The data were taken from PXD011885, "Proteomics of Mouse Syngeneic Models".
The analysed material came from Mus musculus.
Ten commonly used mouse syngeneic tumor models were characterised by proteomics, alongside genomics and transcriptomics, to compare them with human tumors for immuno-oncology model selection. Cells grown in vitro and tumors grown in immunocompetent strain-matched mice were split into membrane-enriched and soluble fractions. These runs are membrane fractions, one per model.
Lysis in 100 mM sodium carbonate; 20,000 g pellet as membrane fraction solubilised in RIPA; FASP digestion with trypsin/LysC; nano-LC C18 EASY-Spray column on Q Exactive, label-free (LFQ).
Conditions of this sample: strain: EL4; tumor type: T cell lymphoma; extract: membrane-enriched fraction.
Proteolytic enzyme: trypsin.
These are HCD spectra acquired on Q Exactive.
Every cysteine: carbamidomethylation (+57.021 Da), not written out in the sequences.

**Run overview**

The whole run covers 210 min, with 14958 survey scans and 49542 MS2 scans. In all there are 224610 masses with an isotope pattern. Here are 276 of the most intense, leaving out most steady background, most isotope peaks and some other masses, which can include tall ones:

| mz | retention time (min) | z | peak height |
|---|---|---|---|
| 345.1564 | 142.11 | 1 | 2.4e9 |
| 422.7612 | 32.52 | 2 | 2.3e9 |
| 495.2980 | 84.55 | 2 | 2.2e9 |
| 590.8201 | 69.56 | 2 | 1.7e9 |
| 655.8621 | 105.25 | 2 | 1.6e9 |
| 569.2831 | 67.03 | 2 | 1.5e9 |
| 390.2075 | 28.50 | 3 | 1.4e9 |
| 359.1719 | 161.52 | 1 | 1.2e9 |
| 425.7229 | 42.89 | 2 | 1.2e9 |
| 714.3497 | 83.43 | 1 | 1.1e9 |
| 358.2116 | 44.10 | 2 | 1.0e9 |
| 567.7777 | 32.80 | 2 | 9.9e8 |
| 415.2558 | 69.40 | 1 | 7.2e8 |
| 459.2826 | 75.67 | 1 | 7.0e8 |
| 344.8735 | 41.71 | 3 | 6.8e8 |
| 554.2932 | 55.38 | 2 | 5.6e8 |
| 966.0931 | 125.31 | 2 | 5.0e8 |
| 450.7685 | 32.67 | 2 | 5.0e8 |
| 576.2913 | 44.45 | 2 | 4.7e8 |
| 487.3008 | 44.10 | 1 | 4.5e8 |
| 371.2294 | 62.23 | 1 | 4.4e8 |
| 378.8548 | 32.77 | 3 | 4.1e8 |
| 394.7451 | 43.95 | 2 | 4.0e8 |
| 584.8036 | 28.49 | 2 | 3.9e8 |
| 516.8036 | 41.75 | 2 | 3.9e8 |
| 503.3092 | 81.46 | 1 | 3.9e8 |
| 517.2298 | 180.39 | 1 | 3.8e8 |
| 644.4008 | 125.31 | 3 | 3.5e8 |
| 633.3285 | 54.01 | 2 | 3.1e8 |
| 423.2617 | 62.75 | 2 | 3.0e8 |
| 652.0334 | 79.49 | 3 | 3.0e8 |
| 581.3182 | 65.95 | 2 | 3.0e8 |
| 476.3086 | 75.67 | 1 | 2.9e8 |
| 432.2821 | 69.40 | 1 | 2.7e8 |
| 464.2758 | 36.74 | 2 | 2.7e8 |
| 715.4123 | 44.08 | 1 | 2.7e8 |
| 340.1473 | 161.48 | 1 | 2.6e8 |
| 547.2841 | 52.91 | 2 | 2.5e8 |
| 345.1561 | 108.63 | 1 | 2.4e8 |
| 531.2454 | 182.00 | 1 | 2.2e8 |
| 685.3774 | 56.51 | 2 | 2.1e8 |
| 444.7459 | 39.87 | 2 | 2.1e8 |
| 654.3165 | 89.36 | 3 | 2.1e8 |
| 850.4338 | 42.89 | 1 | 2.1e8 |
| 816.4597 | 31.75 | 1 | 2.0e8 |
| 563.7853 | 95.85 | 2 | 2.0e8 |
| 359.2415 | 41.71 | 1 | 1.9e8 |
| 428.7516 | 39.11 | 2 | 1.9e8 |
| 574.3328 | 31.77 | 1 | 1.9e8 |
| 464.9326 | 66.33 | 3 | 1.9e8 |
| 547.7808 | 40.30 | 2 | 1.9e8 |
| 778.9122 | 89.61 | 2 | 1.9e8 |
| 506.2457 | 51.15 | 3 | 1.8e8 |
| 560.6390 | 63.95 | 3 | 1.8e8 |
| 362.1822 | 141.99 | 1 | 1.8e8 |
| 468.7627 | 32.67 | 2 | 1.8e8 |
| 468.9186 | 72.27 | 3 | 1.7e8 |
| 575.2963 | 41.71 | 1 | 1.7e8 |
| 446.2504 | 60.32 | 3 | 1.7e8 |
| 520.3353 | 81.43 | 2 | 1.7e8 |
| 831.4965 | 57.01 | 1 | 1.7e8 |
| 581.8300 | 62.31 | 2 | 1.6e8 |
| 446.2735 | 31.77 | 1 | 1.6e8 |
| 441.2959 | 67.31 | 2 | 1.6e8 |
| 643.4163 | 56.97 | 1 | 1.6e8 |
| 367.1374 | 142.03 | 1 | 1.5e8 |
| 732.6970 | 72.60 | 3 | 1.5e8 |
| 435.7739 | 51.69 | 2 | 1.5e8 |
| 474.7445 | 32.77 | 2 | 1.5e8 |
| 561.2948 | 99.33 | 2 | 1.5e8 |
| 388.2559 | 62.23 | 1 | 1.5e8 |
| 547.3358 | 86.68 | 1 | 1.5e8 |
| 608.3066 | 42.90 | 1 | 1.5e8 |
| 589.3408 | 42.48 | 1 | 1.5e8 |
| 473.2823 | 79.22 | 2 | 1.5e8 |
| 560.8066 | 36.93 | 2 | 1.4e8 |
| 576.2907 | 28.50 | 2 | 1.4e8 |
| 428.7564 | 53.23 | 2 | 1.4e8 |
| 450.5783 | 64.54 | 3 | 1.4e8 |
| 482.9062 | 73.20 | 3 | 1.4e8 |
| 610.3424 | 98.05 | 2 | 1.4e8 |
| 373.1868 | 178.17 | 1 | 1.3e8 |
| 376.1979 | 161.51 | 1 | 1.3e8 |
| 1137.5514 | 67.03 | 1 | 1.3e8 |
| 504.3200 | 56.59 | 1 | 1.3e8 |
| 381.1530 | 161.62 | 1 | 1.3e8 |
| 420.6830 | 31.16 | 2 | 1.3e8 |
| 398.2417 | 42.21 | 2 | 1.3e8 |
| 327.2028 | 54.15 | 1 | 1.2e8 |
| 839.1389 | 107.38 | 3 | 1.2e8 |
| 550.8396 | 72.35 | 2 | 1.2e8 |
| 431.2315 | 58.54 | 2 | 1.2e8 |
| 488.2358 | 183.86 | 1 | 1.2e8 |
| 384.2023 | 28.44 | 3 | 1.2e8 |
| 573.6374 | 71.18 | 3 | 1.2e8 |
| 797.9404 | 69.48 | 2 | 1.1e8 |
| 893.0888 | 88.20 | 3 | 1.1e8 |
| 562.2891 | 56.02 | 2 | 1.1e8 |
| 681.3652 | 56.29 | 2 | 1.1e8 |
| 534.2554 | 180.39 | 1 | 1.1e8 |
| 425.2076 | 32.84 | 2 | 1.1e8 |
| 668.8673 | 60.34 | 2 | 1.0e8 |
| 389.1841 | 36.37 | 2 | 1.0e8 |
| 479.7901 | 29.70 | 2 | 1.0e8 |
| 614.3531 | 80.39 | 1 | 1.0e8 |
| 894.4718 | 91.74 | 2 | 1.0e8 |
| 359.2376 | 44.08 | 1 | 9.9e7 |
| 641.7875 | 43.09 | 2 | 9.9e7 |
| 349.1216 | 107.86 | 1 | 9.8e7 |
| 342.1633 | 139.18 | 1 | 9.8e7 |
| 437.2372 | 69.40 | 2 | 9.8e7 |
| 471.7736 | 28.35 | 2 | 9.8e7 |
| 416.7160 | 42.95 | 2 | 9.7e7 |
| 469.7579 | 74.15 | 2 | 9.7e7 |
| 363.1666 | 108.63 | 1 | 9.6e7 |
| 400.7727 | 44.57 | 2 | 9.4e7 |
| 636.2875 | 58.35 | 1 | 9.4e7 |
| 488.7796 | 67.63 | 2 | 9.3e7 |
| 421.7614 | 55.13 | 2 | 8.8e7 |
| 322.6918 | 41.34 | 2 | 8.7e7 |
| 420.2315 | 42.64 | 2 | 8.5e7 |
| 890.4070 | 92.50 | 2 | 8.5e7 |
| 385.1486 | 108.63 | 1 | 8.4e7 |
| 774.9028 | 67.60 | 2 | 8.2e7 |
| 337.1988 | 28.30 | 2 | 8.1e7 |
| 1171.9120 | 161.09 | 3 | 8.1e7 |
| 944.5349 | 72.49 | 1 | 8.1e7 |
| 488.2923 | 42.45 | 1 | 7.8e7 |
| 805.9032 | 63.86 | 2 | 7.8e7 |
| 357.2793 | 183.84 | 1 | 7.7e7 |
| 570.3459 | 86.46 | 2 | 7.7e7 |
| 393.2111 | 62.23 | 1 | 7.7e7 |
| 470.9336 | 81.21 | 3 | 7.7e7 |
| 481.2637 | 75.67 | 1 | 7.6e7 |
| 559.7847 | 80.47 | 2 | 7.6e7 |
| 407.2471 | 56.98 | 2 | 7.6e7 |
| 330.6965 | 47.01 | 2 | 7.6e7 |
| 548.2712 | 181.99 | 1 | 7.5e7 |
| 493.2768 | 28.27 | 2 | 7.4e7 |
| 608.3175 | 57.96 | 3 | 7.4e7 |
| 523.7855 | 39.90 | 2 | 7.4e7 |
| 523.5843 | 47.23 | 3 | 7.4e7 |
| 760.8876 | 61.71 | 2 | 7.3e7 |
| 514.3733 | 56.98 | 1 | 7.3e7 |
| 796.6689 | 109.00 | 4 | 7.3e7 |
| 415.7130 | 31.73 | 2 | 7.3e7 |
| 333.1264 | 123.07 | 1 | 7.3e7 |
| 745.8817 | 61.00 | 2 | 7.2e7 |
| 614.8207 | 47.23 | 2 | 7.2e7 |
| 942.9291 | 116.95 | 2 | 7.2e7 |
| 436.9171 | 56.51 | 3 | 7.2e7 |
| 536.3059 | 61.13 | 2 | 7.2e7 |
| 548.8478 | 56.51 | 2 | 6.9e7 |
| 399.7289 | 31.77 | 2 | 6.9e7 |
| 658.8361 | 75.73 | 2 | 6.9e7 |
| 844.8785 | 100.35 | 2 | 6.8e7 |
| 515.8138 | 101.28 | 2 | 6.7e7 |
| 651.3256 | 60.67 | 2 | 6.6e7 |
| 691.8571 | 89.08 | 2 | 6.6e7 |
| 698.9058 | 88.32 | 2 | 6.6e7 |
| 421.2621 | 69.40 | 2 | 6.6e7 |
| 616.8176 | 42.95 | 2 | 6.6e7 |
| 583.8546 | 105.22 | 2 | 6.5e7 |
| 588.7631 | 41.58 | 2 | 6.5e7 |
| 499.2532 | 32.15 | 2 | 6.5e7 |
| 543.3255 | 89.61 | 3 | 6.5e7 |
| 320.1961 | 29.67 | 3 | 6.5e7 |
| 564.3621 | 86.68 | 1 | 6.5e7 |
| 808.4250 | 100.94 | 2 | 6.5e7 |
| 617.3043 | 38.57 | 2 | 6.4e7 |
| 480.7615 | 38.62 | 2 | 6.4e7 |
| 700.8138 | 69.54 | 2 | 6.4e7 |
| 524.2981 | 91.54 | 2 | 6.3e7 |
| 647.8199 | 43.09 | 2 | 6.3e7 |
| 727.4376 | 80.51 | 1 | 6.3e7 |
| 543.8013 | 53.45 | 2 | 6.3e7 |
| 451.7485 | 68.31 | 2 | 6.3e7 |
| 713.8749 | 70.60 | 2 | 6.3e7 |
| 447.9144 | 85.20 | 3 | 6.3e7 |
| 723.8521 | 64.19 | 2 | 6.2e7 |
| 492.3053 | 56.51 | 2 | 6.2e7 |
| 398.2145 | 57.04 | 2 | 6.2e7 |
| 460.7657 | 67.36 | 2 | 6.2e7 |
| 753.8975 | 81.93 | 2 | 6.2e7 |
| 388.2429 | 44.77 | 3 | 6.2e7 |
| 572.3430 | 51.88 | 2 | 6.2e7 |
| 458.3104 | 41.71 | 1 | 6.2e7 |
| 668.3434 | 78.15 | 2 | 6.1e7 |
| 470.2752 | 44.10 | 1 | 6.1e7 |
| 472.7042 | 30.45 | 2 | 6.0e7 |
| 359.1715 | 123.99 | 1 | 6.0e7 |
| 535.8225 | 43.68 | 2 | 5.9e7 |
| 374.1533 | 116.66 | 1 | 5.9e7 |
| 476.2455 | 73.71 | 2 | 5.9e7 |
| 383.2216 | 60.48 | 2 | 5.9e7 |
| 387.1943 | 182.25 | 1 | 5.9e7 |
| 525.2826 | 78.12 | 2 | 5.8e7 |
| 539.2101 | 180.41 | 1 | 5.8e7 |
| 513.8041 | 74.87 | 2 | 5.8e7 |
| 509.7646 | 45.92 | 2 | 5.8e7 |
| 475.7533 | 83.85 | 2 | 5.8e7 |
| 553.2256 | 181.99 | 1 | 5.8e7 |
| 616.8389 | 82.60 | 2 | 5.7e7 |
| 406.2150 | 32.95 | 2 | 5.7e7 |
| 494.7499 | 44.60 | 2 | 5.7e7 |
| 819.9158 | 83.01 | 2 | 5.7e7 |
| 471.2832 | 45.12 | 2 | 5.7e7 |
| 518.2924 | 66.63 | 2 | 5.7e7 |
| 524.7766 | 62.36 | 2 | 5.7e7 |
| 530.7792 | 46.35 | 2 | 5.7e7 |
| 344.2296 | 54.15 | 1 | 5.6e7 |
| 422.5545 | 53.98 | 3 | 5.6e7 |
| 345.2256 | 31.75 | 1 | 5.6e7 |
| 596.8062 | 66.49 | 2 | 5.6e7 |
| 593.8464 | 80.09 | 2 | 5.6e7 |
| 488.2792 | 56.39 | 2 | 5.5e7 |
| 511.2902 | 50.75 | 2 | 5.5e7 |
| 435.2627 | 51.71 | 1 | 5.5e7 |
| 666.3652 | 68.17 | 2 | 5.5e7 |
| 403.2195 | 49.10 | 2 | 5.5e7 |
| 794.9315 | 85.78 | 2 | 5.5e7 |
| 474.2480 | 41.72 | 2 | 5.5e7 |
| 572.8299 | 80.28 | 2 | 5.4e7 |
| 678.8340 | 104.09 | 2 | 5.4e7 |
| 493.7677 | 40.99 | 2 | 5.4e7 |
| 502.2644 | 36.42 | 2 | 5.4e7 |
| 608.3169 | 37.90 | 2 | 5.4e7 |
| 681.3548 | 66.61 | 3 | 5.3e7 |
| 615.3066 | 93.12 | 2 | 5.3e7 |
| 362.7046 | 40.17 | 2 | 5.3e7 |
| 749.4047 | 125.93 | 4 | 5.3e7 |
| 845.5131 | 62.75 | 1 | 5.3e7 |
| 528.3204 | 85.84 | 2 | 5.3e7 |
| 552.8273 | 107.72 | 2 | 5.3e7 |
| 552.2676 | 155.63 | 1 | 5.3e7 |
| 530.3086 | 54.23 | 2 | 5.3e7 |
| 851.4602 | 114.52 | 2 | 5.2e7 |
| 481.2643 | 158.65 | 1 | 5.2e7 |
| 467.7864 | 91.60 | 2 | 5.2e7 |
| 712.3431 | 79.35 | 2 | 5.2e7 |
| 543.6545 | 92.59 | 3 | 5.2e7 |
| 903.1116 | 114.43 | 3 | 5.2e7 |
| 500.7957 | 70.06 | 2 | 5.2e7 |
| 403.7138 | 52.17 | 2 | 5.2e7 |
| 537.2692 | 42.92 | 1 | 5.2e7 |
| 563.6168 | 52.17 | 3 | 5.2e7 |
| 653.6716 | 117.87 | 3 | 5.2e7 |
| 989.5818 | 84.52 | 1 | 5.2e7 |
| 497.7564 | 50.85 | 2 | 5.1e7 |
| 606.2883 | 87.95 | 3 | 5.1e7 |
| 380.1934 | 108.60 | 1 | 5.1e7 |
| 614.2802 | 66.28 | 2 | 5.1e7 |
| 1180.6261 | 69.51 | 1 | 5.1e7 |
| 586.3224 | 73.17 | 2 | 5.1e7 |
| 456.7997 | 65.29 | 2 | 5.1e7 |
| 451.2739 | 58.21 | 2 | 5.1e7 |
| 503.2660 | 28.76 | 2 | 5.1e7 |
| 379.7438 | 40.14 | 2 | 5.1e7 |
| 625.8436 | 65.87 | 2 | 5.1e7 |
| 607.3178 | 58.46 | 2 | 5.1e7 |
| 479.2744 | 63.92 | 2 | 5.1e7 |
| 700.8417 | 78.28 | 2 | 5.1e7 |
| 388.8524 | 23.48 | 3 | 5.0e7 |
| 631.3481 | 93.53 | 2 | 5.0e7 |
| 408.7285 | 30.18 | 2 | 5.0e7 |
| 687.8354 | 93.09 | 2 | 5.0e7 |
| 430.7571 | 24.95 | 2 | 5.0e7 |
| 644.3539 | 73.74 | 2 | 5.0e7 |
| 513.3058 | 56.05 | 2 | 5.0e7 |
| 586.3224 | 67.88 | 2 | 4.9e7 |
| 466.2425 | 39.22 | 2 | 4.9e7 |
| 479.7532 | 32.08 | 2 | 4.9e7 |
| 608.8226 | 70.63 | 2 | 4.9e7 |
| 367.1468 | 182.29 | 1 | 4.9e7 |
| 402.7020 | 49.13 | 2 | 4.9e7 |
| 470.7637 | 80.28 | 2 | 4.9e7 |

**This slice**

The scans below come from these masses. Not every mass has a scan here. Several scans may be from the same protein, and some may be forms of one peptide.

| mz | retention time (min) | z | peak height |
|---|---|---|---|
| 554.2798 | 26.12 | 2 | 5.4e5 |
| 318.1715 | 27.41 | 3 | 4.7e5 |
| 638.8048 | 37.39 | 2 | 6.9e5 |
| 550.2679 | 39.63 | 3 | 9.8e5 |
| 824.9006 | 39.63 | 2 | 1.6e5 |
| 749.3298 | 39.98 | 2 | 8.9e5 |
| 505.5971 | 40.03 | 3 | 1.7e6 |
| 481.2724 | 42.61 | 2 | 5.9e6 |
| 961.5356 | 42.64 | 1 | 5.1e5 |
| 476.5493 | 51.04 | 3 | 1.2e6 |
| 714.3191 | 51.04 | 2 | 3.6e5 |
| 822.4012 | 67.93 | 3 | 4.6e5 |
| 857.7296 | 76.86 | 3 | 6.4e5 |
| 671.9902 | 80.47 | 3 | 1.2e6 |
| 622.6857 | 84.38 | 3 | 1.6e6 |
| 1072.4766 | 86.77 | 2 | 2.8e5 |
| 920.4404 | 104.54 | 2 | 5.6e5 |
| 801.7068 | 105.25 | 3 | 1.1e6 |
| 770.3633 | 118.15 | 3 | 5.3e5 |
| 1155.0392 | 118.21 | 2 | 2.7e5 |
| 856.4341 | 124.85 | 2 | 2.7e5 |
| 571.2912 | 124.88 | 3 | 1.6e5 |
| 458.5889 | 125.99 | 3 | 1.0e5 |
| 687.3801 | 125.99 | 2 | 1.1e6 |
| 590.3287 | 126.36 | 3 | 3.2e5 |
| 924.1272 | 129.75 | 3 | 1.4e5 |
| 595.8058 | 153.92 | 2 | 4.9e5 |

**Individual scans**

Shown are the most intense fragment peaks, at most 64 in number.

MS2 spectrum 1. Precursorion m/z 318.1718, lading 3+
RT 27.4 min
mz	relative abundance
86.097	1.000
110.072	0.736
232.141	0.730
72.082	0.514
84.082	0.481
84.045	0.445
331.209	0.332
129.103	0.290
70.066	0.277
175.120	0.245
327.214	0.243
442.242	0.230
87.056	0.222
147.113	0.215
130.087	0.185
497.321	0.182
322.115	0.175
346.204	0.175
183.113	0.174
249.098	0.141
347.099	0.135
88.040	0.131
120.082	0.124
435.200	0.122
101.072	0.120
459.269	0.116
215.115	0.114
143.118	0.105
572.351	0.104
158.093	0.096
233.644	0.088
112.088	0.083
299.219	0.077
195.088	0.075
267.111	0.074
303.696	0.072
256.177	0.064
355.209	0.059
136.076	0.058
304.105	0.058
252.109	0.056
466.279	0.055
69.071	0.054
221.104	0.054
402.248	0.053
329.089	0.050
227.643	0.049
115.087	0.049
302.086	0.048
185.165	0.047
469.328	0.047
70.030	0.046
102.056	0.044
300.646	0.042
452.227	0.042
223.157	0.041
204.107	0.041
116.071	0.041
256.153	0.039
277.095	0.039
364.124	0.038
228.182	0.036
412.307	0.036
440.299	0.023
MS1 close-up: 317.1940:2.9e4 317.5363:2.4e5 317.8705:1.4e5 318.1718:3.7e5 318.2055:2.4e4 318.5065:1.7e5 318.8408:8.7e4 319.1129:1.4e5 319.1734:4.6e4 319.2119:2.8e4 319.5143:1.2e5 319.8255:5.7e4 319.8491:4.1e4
Peak assignments:
y1 +R: 175.12
y2 +G: 232.14
y3 +V: 331.21
y4 +Q: 459.27
y5 +I: 572.35
y6^2 +H: 355.21
y1-NH3: 158.09
y2-NH3: 215.12
y4-NH3: 442.24
b3-NH3: 364.12
a1: 87.06
int(EH-H2O): 249.10
int(EH): 267.11
Imm-V: 72.08
Imm-E-H2O: 84.05
Imm-L/I: 86.10
Imm-Q: 101.07
Imm-E: 102.06
Imm-H: 110.07
Imm-R-NH3: 112.09
Peptide call: NEHIQVGR
Chance of being right: 99%

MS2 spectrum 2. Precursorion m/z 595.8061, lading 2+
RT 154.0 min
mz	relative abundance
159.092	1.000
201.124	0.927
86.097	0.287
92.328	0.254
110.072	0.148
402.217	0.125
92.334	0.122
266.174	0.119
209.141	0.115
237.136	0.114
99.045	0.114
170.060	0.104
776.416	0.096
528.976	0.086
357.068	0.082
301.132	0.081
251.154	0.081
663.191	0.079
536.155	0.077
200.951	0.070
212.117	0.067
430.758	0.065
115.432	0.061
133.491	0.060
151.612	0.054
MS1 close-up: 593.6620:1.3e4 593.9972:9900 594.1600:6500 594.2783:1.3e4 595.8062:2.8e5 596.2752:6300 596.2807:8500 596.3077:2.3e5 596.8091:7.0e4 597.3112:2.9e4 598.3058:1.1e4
Peak assignments: none made
Peptide call: unassigned

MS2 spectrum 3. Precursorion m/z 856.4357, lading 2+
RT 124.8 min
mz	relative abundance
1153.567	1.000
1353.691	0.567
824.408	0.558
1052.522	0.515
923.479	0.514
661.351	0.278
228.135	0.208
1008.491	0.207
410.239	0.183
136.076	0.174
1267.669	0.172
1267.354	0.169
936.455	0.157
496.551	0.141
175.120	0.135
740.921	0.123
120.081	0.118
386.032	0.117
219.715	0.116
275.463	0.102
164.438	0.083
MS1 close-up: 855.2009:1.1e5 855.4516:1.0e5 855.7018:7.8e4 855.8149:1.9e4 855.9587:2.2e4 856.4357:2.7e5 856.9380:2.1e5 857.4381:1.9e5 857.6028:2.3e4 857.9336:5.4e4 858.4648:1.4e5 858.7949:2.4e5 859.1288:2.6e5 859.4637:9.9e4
Peak assignments:
y1 +R: 175.12
y5: 661.35
y6 +Y: 824.41
y7 +V: 923.48
y8 +E: 1052.52
y9 +T: 1153.57
y11 +SL: 1353.69
b3 +GGI: 228.14
Imm-Y: 136.08
Peptide call: GGIMSLTEVYCLVNR
Chance of being right: 99%

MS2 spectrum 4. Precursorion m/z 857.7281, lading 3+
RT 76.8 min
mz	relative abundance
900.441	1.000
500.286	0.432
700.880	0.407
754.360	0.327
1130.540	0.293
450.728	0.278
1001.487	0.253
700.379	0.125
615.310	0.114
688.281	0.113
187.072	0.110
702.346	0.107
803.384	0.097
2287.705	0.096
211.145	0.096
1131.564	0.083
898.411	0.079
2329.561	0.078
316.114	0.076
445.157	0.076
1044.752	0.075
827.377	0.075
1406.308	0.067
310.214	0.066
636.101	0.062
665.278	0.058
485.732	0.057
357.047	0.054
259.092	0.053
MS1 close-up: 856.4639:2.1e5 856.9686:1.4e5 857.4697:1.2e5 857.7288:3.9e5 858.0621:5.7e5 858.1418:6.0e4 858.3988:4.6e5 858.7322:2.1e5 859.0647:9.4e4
Peak assignments:
y5: 500.29
y6 +D: 615.31
y7 +S: 702.35
y8 +T: 803.38
y9 +P: 900.44
y9^2: 450.73
y10 +T: 1001.49
y11 +E: 1130.54
b2 +GE: 187.07
b3 +E: 316.11
b4 +E: 445.16
b7 +PLV: 754.36
b9 +GS: 898.41
int(PL): 211.15
int(EE): 259.09
int(PLV): 310.21
Peptide call: GEEEPLVGSEDEAVETPTSDGPQAK
Chance of being right: 99%

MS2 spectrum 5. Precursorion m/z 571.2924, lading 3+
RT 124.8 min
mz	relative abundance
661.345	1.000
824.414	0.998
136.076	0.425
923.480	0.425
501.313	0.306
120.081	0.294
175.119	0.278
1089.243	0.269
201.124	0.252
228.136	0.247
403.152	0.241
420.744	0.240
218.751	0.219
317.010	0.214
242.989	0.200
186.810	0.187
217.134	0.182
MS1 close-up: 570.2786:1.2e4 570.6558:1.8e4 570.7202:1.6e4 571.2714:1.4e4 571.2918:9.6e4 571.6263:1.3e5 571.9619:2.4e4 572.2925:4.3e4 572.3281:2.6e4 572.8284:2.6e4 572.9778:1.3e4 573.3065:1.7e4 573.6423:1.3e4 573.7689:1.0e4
The same neutral mass as scan 3, at another charge and at about the same time. Recurring here: scan 3's b3, y1, y5, y6 and y7.
Peak assignments:
y1 +R: 175.12
y4 +LVN: 501.31
y5 +C: 661.35
y6 +Y: 824.41
y7 +V: 923.48
b3 +GGI: 228.14
int(SL): 201.12
Imm-Y: 136.08
Peptide call: GGIMSLTEVYCLVNR
Chance of being right: 90%

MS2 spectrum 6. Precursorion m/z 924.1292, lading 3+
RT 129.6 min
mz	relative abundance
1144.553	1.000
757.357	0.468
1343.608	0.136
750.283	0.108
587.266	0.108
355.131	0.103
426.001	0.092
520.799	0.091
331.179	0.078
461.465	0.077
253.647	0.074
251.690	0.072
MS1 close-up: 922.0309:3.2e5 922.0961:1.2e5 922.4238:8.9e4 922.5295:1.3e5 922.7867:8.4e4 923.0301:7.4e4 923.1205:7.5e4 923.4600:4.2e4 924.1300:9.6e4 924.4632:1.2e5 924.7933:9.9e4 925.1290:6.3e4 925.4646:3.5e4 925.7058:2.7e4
Peak assignments:
y6: 750.28
y10: 1144.55
b6: 757.36
b12: 1343.61
int(PSSVTD): 587.27
Peptide call: WVEENVPSSVTDVALPALLDSDEER
Chance of being right: 60%

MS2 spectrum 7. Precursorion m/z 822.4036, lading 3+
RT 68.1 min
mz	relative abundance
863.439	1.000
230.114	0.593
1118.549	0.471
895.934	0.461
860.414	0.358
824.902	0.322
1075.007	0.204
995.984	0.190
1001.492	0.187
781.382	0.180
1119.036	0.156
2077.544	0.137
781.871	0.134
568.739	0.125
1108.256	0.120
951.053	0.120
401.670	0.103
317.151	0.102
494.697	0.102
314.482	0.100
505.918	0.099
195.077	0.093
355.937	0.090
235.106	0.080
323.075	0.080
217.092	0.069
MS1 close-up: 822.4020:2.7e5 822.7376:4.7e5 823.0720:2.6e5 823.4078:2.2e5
Peak assignments:
y8: 863.44
y14^2: 781.38
y15^2 +S: 824.90
y16^2 +A: 860.41
y17^2 +A: 895.93
y19^2 +SL: 995.98
y21^2 +SA: 1075.01
y22^2 +S: 1118.55
b2 +TQ: 230.11
b3 +S: 317.15
Peptide call: TQSSASLAASYAAQQHPQAAASYR
Chance of being right: 90%

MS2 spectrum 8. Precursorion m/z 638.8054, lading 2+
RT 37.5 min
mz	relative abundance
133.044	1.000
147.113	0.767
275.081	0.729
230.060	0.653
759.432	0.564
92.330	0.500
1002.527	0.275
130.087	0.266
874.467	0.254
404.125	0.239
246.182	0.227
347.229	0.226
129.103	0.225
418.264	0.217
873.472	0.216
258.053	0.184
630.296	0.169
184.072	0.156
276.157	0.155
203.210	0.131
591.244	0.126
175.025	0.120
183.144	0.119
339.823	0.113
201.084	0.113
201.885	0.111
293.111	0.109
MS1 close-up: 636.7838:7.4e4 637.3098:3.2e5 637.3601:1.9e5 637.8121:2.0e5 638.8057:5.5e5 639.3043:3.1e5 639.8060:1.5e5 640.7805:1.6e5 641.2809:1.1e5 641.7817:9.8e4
Peak assignments:
y1 +K: 147.11
y2 +V: 246.18
y3 +T: 347.23
y4 +A: 418.26
y8: 759.43
y9 +N: 873.47
y10 +E: 1002.53
b2 +CN: 275.08
b3 +E: 404.13
y1-H2O: 129.10
y1-NH3: 130.09
b2-NH3: 258.05
a1: 133.04
prec-NH3^2: 630.30
Peptide call: CNENGGNLATVK
Chance of being right: 99%

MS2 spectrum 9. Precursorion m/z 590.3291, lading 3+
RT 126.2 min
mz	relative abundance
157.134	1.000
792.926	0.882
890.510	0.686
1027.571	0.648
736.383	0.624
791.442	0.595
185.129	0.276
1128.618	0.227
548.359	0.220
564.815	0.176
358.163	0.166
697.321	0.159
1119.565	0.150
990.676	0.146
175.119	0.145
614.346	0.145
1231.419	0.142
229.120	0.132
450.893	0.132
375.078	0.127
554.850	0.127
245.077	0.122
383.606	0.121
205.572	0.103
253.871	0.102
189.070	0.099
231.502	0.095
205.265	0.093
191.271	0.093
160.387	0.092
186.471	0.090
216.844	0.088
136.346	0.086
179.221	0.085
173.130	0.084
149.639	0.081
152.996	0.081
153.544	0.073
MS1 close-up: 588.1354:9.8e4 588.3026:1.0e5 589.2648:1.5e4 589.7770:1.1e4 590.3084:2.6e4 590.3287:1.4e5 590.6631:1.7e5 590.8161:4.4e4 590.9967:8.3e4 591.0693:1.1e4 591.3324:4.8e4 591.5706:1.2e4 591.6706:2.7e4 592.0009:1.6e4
Peak assignments:
y1 +R: 175.12
y4 +LFL: 548.36
y6 +QD: 791.44
y7 +V: 890.51
y8 +H: 1027.57
y9 +T: 1128.62
y9^2: 564.82
y10^2 +V: 614.35
y12^2 +DE: 736.38
y13^2 +L: 792.93
b2 +AI: 185.13
a2: 157.13
int(LD): 229.12
int(DE): 245.08
int(LDE): 358.16
Peptide call: AILDEVTHVQDLFLR
Chance of being right: 99%

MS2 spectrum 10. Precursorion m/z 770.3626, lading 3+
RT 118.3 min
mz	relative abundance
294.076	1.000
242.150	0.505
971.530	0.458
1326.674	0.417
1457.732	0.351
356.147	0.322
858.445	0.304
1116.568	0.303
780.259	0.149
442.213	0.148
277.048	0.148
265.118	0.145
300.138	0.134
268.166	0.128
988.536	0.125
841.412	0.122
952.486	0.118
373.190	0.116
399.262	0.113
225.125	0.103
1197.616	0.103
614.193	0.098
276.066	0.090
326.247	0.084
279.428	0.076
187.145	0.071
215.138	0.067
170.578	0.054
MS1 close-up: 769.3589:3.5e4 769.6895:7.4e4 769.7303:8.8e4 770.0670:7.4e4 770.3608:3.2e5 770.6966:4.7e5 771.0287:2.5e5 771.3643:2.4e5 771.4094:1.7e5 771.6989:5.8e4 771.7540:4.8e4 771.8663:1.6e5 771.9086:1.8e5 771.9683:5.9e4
Peak assignments:
y2 +CD: 294.08
y6: 780.26
b2 +LQ: 242.15
b3 +M: 373.19
y2-H2O: 276.07
b2-NH3: 225.13
b4-H2O: 442.21
int(PGI): 268.17
int(PEE): 356.15
Peptide call: LQMSVPGILNPHEIPEEMCD
Chance of being right: 60%

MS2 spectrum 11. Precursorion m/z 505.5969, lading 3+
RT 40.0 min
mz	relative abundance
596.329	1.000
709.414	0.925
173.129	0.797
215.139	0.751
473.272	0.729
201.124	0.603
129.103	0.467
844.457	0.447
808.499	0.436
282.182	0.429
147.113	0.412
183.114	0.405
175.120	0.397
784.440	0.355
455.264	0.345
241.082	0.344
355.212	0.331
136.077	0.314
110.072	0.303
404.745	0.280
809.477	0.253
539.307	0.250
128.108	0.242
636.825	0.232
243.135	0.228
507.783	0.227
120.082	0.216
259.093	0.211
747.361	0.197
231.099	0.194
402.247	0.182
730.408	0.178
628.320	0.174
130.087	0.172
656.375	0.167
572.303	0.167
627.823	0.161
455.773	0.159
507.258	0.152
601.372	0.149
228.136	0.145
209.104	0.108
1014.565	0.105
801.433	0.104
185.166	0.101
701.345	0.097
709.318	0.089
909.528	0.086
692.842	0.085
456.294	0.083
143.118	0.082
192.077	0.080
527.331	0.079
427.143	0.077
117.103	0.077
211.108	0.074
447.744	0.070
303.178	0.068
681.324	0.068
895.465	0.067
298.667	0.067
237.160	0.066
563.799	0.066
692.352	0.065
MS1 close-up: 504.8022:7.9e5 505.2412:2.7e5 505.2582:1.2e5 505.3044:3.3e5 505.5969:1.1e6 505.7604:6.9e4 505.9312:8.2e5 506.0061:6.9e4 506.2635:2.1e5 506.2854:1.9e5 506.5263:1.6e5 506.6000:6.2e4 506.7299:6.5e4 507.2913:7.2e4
Peak assignments:
y1 +K: 147.11
y5: 473.27
y6 +K: 601.37
y7 +E: 730.41
y8 +N: 844.46
y10 +GL: 1014.57
y10^2: 507.78
y11^2 +E: 572.30
y12^2 +E: 636.83
y13^2 +E: 701.35
b2 +IE: 243.14
y1-H2O: 129.10
y1-NH3: 130.09
y2-NH3: 201.12
y5-H2O: 455.26
y5-H2O^2: 228.14
y11-NH3^2: 563.80
y12-H2O^2: 627.82
y12-NH3^2: 628.32
y13-H2O^2: 692.35
y13-NH3^2: 692.84
a2: 215.14
Peptide call: IEEEGLNEKPGTAK
Chance of being right: 99%

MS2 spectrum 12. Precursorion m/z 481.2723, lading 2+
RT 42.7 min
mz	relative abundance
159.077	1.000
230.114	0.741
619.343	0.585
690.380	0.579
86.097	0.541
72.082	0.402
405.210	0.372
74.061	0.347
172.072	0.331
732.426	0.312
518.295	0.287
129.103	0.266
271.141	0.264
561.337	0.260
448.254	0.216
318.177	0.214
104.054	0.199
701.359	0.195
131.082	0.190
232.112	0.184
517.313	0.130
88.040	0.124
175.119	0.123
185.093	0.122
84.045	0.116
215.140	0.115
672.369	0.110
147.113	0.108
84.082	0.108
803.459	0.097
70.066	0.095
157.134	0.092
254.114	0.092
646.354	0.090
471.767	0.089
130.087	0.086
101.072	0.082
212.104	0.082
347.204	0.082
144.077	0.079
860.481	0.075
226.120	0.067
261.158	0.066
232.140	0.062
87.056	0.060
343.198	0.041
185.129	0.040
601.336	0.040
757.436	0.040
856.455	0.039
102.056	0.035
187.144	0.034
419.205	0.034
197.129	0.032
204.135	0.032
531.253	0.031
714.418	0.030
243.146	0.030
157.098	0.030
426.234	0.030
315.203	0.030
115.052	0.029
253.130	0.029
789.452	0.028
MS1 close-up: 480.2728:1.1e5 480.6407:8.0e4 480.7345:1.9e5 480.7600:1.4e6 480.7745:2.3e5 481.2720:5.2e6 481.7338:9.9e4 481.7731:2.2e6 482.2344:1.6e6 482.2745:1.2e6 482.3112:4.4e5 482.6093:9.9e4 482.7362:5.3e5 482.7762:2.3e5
Peak assignments:
y1 +K: 147.11
y2 +G: 204.14
y3 +G: 261.16
y4 +G: 318.18
y5 +S: 405.21
y6 +L: 518.30
y7 +T: 619.34
y8 +L: 732.43
y9 +A: 803.46
y10 +G: 860.48
b2 +TG: 159.08
b3 +A: 230.11
b4 +L: 343.20
y1-H2O: 129.10
y1-NH3: 130.09
y3-H2O: 243.15
y7-H2O: 601.34
y8-H2O: 714.42
b3-H2O: 212.10
b5-H2O: 426.23
a1: 74.06
a2: 131.08
a4: 315.20
int(GG-CO): 87.06
int(GG): 115.05
int(AL-CO): 157.13
int(GGG): 172.07
int(AL): 185.13
int(LT-CO): 187.14
int(LT-H2O): 197.13
int(LT): 215.14
Imm-K-NH3: 84.08
Imm-L/I: 86.10
Peptide call: TGALTLSGGGK
Chance of being right: 99%

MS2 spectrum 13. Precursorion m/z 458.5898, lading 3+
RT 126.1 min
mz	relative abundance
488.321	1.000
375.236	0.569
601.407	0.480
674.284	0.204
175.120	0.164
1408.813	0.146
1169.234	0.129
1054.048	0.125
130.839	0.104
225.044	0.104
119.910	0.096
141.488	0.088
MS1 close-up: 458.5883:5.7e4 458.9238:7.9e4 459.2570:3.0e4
Peak assignments:
y1 +R: 175.12
y3 +SL: 375.24
y4 +L: 488.32
y5 +L: 601.41
b6: 674.28
Peptide call: LCDAVDVLLSLR
Chance of being right: 90%

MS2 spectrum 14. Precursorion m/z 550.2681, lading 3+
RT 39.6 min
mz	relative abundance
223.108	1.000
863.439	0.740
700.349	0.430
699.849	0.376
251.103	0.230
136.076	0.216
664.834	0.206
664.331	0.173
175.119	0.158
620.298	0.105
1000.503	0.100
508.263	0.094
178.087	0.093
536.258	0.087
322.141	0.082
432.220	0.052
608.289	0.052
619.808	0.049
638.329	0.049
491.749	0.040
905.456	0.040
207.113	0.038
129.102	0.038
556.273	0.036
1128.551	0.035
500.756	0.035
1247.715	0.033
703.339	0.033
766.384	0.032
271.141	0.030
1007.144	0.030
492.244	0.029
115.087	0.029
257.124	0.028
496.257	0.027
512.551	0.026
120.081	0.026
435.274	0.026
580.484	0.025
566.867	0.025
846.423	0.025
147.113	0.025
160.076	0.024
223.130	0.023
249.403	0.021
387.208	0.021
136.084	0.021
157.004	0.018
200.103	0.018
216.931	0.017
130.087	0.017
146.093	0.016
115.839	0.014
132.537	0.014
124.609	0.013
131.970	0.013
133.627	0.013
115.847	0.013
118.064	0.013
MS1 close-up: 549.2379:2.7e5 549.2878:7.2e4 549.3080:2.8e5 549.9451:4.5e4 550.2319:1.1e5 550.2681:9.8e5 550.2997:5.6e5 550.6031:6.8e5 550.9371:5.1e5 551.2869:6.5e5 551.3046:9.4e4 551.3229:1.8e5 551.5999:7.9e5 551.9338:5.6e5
Peak assignments:
y1 +R: 175.12
y4 +ASY: 496.26
y6 +AA: 638.33
y7 +Q: 766.38
y8 +P: 863.44
y8^2: 432.22
y9 +H: 1000.50
y9^2: 500.76
y10 +Q: 1128.55
y12^2 +AQ: 664.33
y13^2 +A: 699.85
b2 +SY: 251.10
b3 +A: 322.14
y8-NH3: 846.42
y9-H2O^2: 491.75
y9-NH3^2: 492.24
y10-NH3^2: 556.27
y11-H2O^2: 619.81
y11-NH3^2: 620.30
a2: 223.11
int(AQ): 200.10
int(QQ): 257.12
int(AAQ): 271.14
Imm-Y: 136.08
y12^2 M+1: 664.83
y13^2 M+1: 700.35
Peptide call: SYAAQQHPQAAASYR
Chance of being right: 99%

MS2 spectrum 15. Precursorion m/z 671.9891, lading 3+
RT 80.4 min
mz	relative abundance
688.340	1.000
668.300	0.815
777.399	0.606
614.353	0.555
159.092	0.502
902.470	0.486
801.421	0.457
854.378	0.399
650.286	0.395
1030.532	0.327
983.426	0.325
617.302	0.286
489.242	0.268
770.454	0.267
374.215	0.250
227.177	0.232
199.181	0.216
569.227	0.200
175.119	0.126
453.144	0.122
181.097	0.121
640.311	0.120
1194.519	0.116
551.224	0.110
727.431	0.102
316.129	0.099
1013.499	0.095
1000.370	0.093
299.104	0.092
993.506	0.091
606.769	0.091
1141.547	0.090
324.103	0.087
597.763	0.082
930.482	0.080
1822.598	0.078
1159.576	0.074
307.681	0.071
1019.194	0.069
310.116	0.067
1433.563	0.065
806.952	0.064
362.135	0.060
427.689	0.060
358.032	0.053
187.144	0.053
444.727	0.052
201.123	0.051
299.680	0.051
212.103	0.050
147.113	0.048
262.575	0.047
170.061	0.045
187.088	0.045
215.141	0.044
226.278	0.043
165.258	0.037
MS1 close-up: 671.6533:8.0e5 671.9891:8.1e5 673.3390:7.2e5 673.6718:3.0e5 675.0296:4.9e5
Peak assignments:
y1 +R: 175.12
y3 +AQ: 374.22
y4 +D: 489.24
y5 +Q: 617.30
y6 +A: 688.34
y7 +L: 801.42
y8 +T: 902.47
y9 +Q: 1030.53
y10 +E: 1159.58
b3 +HGD: 310.12
b6 +TGT: 569.23
b7 +V: 668.30
b8 +W: 854.38
b8^2: 427.69
b9 +E: 983.43
b11^2 +QT: 606.77
y9-NH3: 1013.50
y10-H2O: 1141.55
b6-H2O: 551.22
b7-H2O: 650.29
b11-H2O: 1194.52
b11-H2O^2: 597.76
int(TL-CO): 187.14
int(TV): 201.12
int(TL): 215.14
int(WE): 316.13
Imm-W: 159.09
Peptide call: HGDTGTVWEQTLAQDAQR with an M+1 precursor
Chance of being right: 99%

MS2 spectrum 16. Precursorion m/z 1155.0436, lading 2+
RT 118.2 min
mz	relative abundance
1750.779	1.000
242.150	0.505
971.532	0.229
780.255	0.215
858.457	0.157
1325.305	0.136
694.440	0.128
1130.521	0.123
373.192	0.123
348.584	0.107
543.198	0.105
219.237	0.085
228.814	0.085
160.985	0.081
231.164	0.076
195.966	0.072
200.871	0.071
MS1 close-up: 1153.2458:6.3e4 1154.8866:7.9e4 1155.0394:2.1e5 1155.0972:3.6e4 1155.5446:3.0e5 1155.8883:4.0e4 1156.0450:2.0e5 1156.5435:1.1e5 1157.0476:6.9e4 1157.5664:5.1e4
Peak assignments:
y6: 780.26
y15: 1750.78
b2 +LQ: 242.15
b3 +M: 373.19
Peptide call: LQMSVPGILNPHEIPEEMCD
Chance of being right: 60%

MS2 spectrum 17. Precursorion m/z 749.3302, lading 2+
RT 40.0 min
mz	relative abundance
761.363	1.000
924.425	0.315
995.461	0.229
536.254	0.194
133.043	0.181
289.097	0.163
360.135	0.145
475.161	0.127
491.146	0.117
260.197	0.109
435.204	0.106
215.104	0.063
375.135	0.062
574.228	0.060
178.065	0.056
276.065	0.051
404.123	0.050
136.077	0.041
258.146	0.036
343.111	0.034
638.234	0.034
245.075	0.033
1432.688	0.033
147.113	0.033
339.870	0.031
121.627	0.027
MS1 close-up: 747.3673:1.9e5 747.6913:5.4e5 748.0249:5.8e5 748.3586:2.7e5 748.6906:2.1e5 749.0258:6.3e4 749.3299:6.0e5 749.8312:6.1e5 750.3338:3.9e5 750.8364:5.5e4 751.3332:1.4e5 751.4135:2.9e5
Peak assignments:
y1 +K: 147.11
y3 +CQ: 435.20
y4 +T: 536.25
y6 +PQ: 761.36
y7 +Y: 924.43
y8 +A: 995.46
b2 +VD: 215.10
b3 +C: 375.14
b5 +QA: 574.23
y2-NH3: 258.15
int(DC): 276.07
int(CQ): 289.10
int(CQA): 360.14
int(DCQ): 404.12
int(DCQA): 475.16
Imm-C(cam): 133.04
Imm-Y: 136.08
Peptide call: VDCQAYPQTCQK
Chance of being right: 99%

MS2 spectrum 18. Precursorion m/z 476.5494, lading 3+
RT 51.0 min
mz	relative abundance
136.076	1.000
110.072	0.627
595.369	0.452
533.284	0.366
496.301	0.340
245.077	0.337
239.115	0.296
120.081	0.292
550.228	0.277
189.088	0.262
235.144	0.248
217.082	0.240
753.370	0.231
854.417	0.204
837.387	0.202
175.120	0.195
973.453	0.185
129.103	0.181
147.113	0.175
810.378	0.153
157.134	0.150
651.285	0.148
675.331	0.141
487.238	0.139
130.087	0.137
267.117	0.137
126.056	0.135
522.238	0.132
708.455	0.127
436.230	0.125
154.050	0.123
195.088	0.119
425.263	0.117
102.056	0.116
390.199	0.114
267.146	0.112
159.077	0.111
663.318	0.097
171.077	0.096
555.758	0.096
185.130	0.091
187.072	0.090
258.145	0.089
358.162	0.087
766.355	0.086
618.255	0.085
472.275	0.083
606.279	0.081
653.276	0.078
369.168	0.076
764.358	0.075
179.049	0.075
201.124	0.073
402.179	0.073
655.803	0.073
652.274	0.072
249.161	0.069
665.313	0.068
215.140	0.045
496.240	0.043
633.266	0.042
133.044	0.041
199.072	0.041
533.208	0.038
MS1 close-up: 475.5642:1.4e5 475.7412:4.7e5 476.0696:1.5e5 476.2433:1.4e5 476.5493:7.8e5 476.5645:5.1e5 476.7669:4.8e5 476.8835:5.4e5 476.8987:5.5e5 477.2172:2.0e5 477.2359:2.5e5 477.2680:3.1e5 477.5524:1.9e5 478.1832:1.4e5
Peak assignments:
y1 +K: 147.11
y3 +NE: 390.20
y4 +C: 550.23
y5 +L: 663.32
y6 +F: 810.38
y7 +Y: 973.45
y8^2 +H: 555.76
y9^2 +T: 606.28
b2 +SE: 217.08
b5 +THY: 618.26
y1-H2O: 129.10
y1-NH3: 130.09
y2-H2O: 258.15
y4-NH3: 533.21
b2-H2O: 199.07
a2: 189.09
int(THY): 402.18
Imm-E: 102.06
Imm-H: 110.07
Imm-F: 120.08
Imm-C(cam): 133.04
Imm-Y: 136.08
Peptide call: SETHYFLCNEK
Chance of being right: 99%

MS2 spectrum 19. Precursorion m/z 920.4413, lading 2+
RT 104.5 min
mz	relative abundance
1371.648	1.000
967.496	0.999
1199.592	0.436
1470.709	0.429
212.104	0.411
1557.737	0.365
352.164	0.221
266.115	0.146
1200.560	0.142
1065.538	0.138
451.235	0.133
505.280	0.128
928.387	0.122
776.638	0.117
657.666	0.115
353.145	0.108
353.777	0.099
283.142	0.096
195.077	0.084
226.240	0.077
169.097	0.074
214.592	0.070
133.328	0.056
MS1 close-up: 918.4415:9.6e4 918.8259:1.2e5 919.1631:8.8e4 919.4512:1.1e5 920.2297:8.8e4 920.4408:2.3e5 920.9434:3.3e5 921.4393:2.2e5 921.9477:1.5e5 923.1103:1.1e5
Peak assignments:
y5: 505.28
y9: 967.50
y11 +TM: 1199.59
y13 +GD: 1371.65
y14 +V: 1470.71
y15 +S: 1557.74
b2 +NP: 212.10
b3 +A: 283.14
b2-NH3: 195.08
b3-NH3: 266.12
b4-H2O: 352.16
b4-NH3: 353.15
b5-H2O: 451.24
int(PA): 169.10
Peptide call: NPASVGDTMPAFFGSVSR
Chance of being right: 90%

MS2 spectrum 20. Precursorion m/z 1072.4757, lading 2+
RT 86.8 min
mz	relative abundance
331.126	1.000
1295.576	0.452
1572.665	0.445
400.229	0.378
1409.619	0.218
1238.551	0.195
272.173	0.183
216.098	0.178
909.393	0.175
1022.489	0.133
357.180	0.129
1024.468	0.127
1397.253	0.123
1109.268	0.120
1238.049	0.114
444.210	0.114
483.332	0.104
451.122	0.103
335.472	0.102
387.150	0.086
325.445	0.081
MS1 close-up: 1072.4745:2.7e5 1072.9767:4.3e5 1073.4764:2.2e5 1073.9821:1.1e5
Peak assignments:
y2 +PR: 272.17
y3 +Q: 400.23
y7: 909.39
y8 +L: 1022.49
y10 +SE: 1238.55
y11 +G: 1295.58
y12 +N: 1409.62
y13 +Y: 1572.67
b2 +SQ: 216.10
b3 +D: 331.13
b4 +I: 444.21
int(QDI): 357.18
Peptide call: SQDIQYNGSELSCFDQPR
Chance of being right: 99%

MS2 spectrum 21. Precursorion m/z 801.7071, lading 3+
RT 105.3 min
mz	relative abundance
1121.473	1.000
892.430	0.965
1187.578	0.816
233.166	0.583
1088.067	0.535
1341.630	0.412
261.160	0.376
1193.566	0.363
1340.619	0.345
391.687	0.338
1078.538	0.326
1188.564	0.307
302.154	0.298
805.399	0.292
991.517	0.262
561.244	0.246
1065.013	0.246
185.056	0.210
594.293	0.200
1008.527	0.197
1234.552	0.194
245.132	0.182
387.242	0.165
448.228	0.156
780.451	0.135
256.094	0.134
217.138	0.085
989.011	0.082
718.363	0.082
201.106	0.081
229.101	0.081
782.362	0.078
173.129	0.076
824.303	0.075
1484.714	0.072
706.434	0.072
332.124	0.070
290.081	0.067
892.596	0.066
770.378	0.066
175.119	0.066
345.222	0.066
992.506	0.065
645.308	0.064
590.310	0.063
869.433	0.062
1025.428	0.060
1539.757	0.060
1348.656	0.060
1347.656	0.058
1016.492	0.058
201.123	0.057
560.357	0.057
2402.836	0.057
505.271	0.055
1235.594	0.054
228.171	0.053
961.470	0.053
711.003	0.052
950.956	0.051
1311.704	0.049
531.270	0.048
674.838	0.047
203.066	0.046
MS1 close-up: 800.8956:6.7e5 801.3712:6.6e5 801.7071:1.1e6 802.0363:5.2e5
Peak assignments:
y1 +R: 175.12
y6: 824.30
y9 +PSL: 1121.47
y9^2: 561.24
y10 +I: 1234.55
y11 +L: 1347.66
y12 +H: 1484.71
y15^2 +GPV: 869.43
y16^2 +Y: 950.96
y17^2 +M: 1016.49
y18^2 +P: 1065.01
b2 +DS: 203.07
b2-H2O: 185.06
b3-H2O: 256.09
int(PVHLI): 560.36
int(PMYGPV): 645.31
y11 M+1: 1348.66
Peptide call: DSAPMYGPVHLIPSLCCEEAR with an M+1 precursor
Chance of being right: 99%

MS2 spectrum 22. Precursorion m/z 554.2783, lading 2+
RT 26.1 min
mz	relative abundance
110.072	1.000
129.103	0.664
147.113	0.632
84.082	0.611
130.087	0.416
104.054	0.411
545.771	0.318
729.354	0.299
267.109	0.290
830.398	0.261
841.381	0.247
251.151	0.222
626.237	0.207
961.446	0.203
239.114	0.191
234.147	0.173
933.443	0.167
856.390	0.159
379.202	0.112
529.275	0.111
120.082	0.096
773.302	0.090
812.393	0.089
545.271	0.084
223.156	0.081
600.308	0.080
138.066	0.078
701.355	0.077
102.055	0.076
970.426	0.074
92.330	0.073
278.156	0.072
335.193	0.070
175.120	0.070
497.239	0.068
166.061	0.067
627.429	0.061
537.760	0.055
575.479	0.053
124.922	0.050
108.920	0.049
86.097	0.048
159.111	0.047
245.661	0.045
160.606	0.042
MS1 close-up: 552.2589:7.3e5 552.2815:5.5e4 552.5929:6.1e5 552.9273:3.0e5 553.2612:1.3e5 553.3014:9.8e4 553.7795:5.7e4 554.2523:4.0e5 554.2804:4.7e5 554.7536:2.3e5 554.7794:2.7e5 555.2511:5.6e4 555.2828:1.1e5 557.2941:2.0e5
Peak assignments:
y1 +K: 147.11
y2 +M: 278.16
y3 +T: 379.20
b5: 529.28
b6 +A: 600.31
b7 +E: 729.35
b8 +T: 830.40
b9 +M: 961.45
y1-H2O: 129.10
y1-NH3: 130.09
y9-H2O: 933.44
b8-H2O: 812.39
prec-H2O^2: 545.27
prec-NH3^2: 545.77
Imm-K-NH3: 84.08
Imm-E: 102.06
Imm-M: 104.05
Peptide call: RGSVEAETMK
Chance of being right: 99%

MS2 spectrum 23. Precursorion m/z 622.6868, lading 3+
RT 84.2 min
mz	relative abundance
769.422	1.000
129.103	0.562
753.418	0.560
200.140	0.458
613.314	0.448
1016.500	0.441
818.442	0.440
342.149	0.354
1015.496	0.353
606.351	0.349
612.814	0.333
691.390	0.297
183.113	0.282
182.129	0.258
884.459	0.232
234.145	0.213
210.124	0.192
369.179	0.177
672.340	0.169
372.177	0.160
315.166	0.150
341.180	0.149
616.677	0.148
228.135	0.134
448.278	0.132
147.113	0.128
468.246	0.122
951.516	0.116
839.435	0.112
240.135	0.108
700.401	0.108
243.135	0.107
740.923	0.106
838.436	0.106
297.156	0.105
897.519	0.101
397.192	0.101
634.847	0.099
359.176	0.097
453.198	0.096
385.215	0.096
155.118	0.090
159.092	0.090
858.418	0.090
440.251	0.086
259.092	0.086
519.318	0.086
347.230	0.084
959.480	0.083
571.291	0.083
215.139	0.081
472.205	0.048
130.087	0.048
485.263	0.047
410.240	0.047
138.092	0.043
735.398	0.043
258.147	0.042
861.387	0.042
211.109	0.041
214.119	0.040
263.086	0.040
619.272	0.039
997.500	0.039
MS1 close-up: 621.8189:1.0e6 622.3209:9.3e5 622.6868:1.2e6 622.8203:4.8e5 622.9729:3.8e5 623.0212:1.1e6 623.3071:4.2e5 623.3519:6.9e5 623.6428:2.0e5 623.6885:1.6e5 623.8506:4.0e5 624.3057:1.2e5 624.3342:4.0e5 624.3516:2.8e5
Peak assignments:
y1 +K: 147.11
y8: 769.42
y8^2: 385.22
y9 +K: 897.52
y12^2 +EEL: 634.85
y13^2 +L: 691.39
y14^2 +V: 740.92
y1-H2O: 129.10
y1-NH3: 130.09
b4-NH3: 369.18
b5-NH3: 468.25
b8-H2O: 838.44
b9-H2O: 951.52
prec-H2O^3: 616.68
int(GSL-H2O): 240.14
int(GSL): 258.15
int(LEE): 372.18
int(LEEL): 485.26
b8-H2O M+1: 839.44
Peptide call: QGSLVLEELKPGSGPNLK
Chance of being right: 90%
Another precursor seems to contribute: QVMMFSATLSK [z=2] - b2 228.14, y2 234.15, y3 347.23, b3 359.18, y4 448.28, y5 519.32, y6 606.35, y7 753.42, y8 884.46, y9 1015.50

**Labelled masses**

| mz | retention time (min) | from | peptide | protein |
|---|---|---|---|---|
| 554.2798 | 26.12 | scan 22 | RGSVEAETMK | Rnf213 |
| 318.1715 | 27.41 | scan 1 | NEHIQVGR | Dnajc10 |
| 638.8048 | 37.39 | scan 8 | CNENGGNLATVK | Cd93 |
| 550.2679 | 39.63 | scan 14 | SYAAQQHPQAAASYR | Rbm14 |
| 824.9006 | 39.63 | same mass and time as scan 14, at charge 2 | SYAAQQHPQAAASYR | Rbm14 |
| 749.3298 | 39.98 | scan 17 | VDCQAYPQTCQK | Dnajc10 |
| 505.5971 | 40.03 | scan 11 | IEEEGLNEKPGTAK | Hmgn5 |
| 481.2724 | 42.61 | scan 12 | TGALTLSGGGK | Spn |
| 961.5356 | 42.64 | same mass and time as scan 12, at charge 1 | TGALTLSGGGK | Spn |
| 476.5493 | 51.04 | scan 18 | SETHYFLCNEK | Cd93 |
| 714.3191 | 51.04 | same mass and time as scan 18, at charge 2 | SETHYFLCNEK | Cd93 |
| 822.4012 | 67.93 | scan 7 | TQSSASLAASYAAQQHPQAAASYR | Rbm14 |
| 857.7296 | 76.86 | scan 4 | GEEEPLVGSEDEAVETPTSDGPQAK | Spn |
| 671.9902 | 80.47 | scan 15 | HGDTGTVWEQTLAQDAQR with an M+1 precursor | Tnfrsf19 |
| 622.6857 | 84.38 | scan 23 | QGSLVLEELKPGSGPNLK | Spn |
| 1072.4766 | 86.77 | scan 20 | SQDIQYNGSELSCFDQPR | Tnfrsf19 |
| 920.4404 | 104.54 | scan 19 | NPASVGDTMPAFFGSVSR | Tnfrsf19 |
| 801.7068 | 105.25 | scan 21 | DSAPMYGPVHLIPSLCCEEAR with an M+1 precursor | Tnfrsf19 |
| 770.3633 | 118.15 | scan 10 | LQMSVPGILNPHEIPEEMCD (uncertain) | Xpo1, if the peptide is right |
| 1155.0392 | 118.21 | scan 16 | LQMSVPGILNPHEIPEEMCD (uncertain) | Xpo1, if the peptide is right |
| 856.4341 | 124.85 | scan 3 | GGIMSLTEVYCLVNR | Vps36 |
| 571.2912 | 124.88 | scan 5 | GGIMSLTEVYCLVNR | Vps36 |
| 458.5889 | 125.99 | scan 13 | LCDAVDVLLSLR | Lss |
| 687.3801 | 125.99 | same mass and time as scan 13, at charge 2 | LCDAVDVLLSLR | Lss |
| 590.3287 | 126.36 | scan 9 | AILDEVTHVQDLFLR | Rnf213 |
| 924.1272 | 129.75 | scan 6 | WVEENVPSSVTDVALPALLDSDEER (uncertain) | Tmem87a, if the peptide is right |
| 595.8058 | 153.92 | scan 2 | unknown | - |

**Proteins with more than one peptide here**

- Scans 1 and 17: 2 peptides of DnaJ homolog subfamily C member 10 (Dnajc10, Q9DC23). These scans cover residues 393-400 and 726-737 of its 793 residues.
- Scans 4, 12 and 23: 3 peptides of Leukosialin (Spn, P15702). These scans cover residues 279-289 and 345-387 of its 395 residues.
- Scans 7 and 14: 2 peptides of RNA-binding protein 14 (Rbm14, Q8C2Q3). These scans cover residues 518-541 of its 669 residues.
- Scans 8 and 18: 2 peptides of Complement component C1q receptor (Cd93, O89103). These scans cover residues 52-63 and 230-240 of its 644 residues.
- Scans 9 and 22: 2 peptides of E3 ubiquitin-protein ligase RNF213 (Rnf213, E9Q555). These scans cover residues 2399-2408 and 2681-2695 of its 5148 residues.
- Scans 15, 19, 20 and 21: 4 peptides of Tumor necrosis factor receptor superfamily member 19 (Tnfrsf19, Q9JLL3). These scans cover residues 208-225, 240-260, 281-298 and 375-392 of its 416 residues.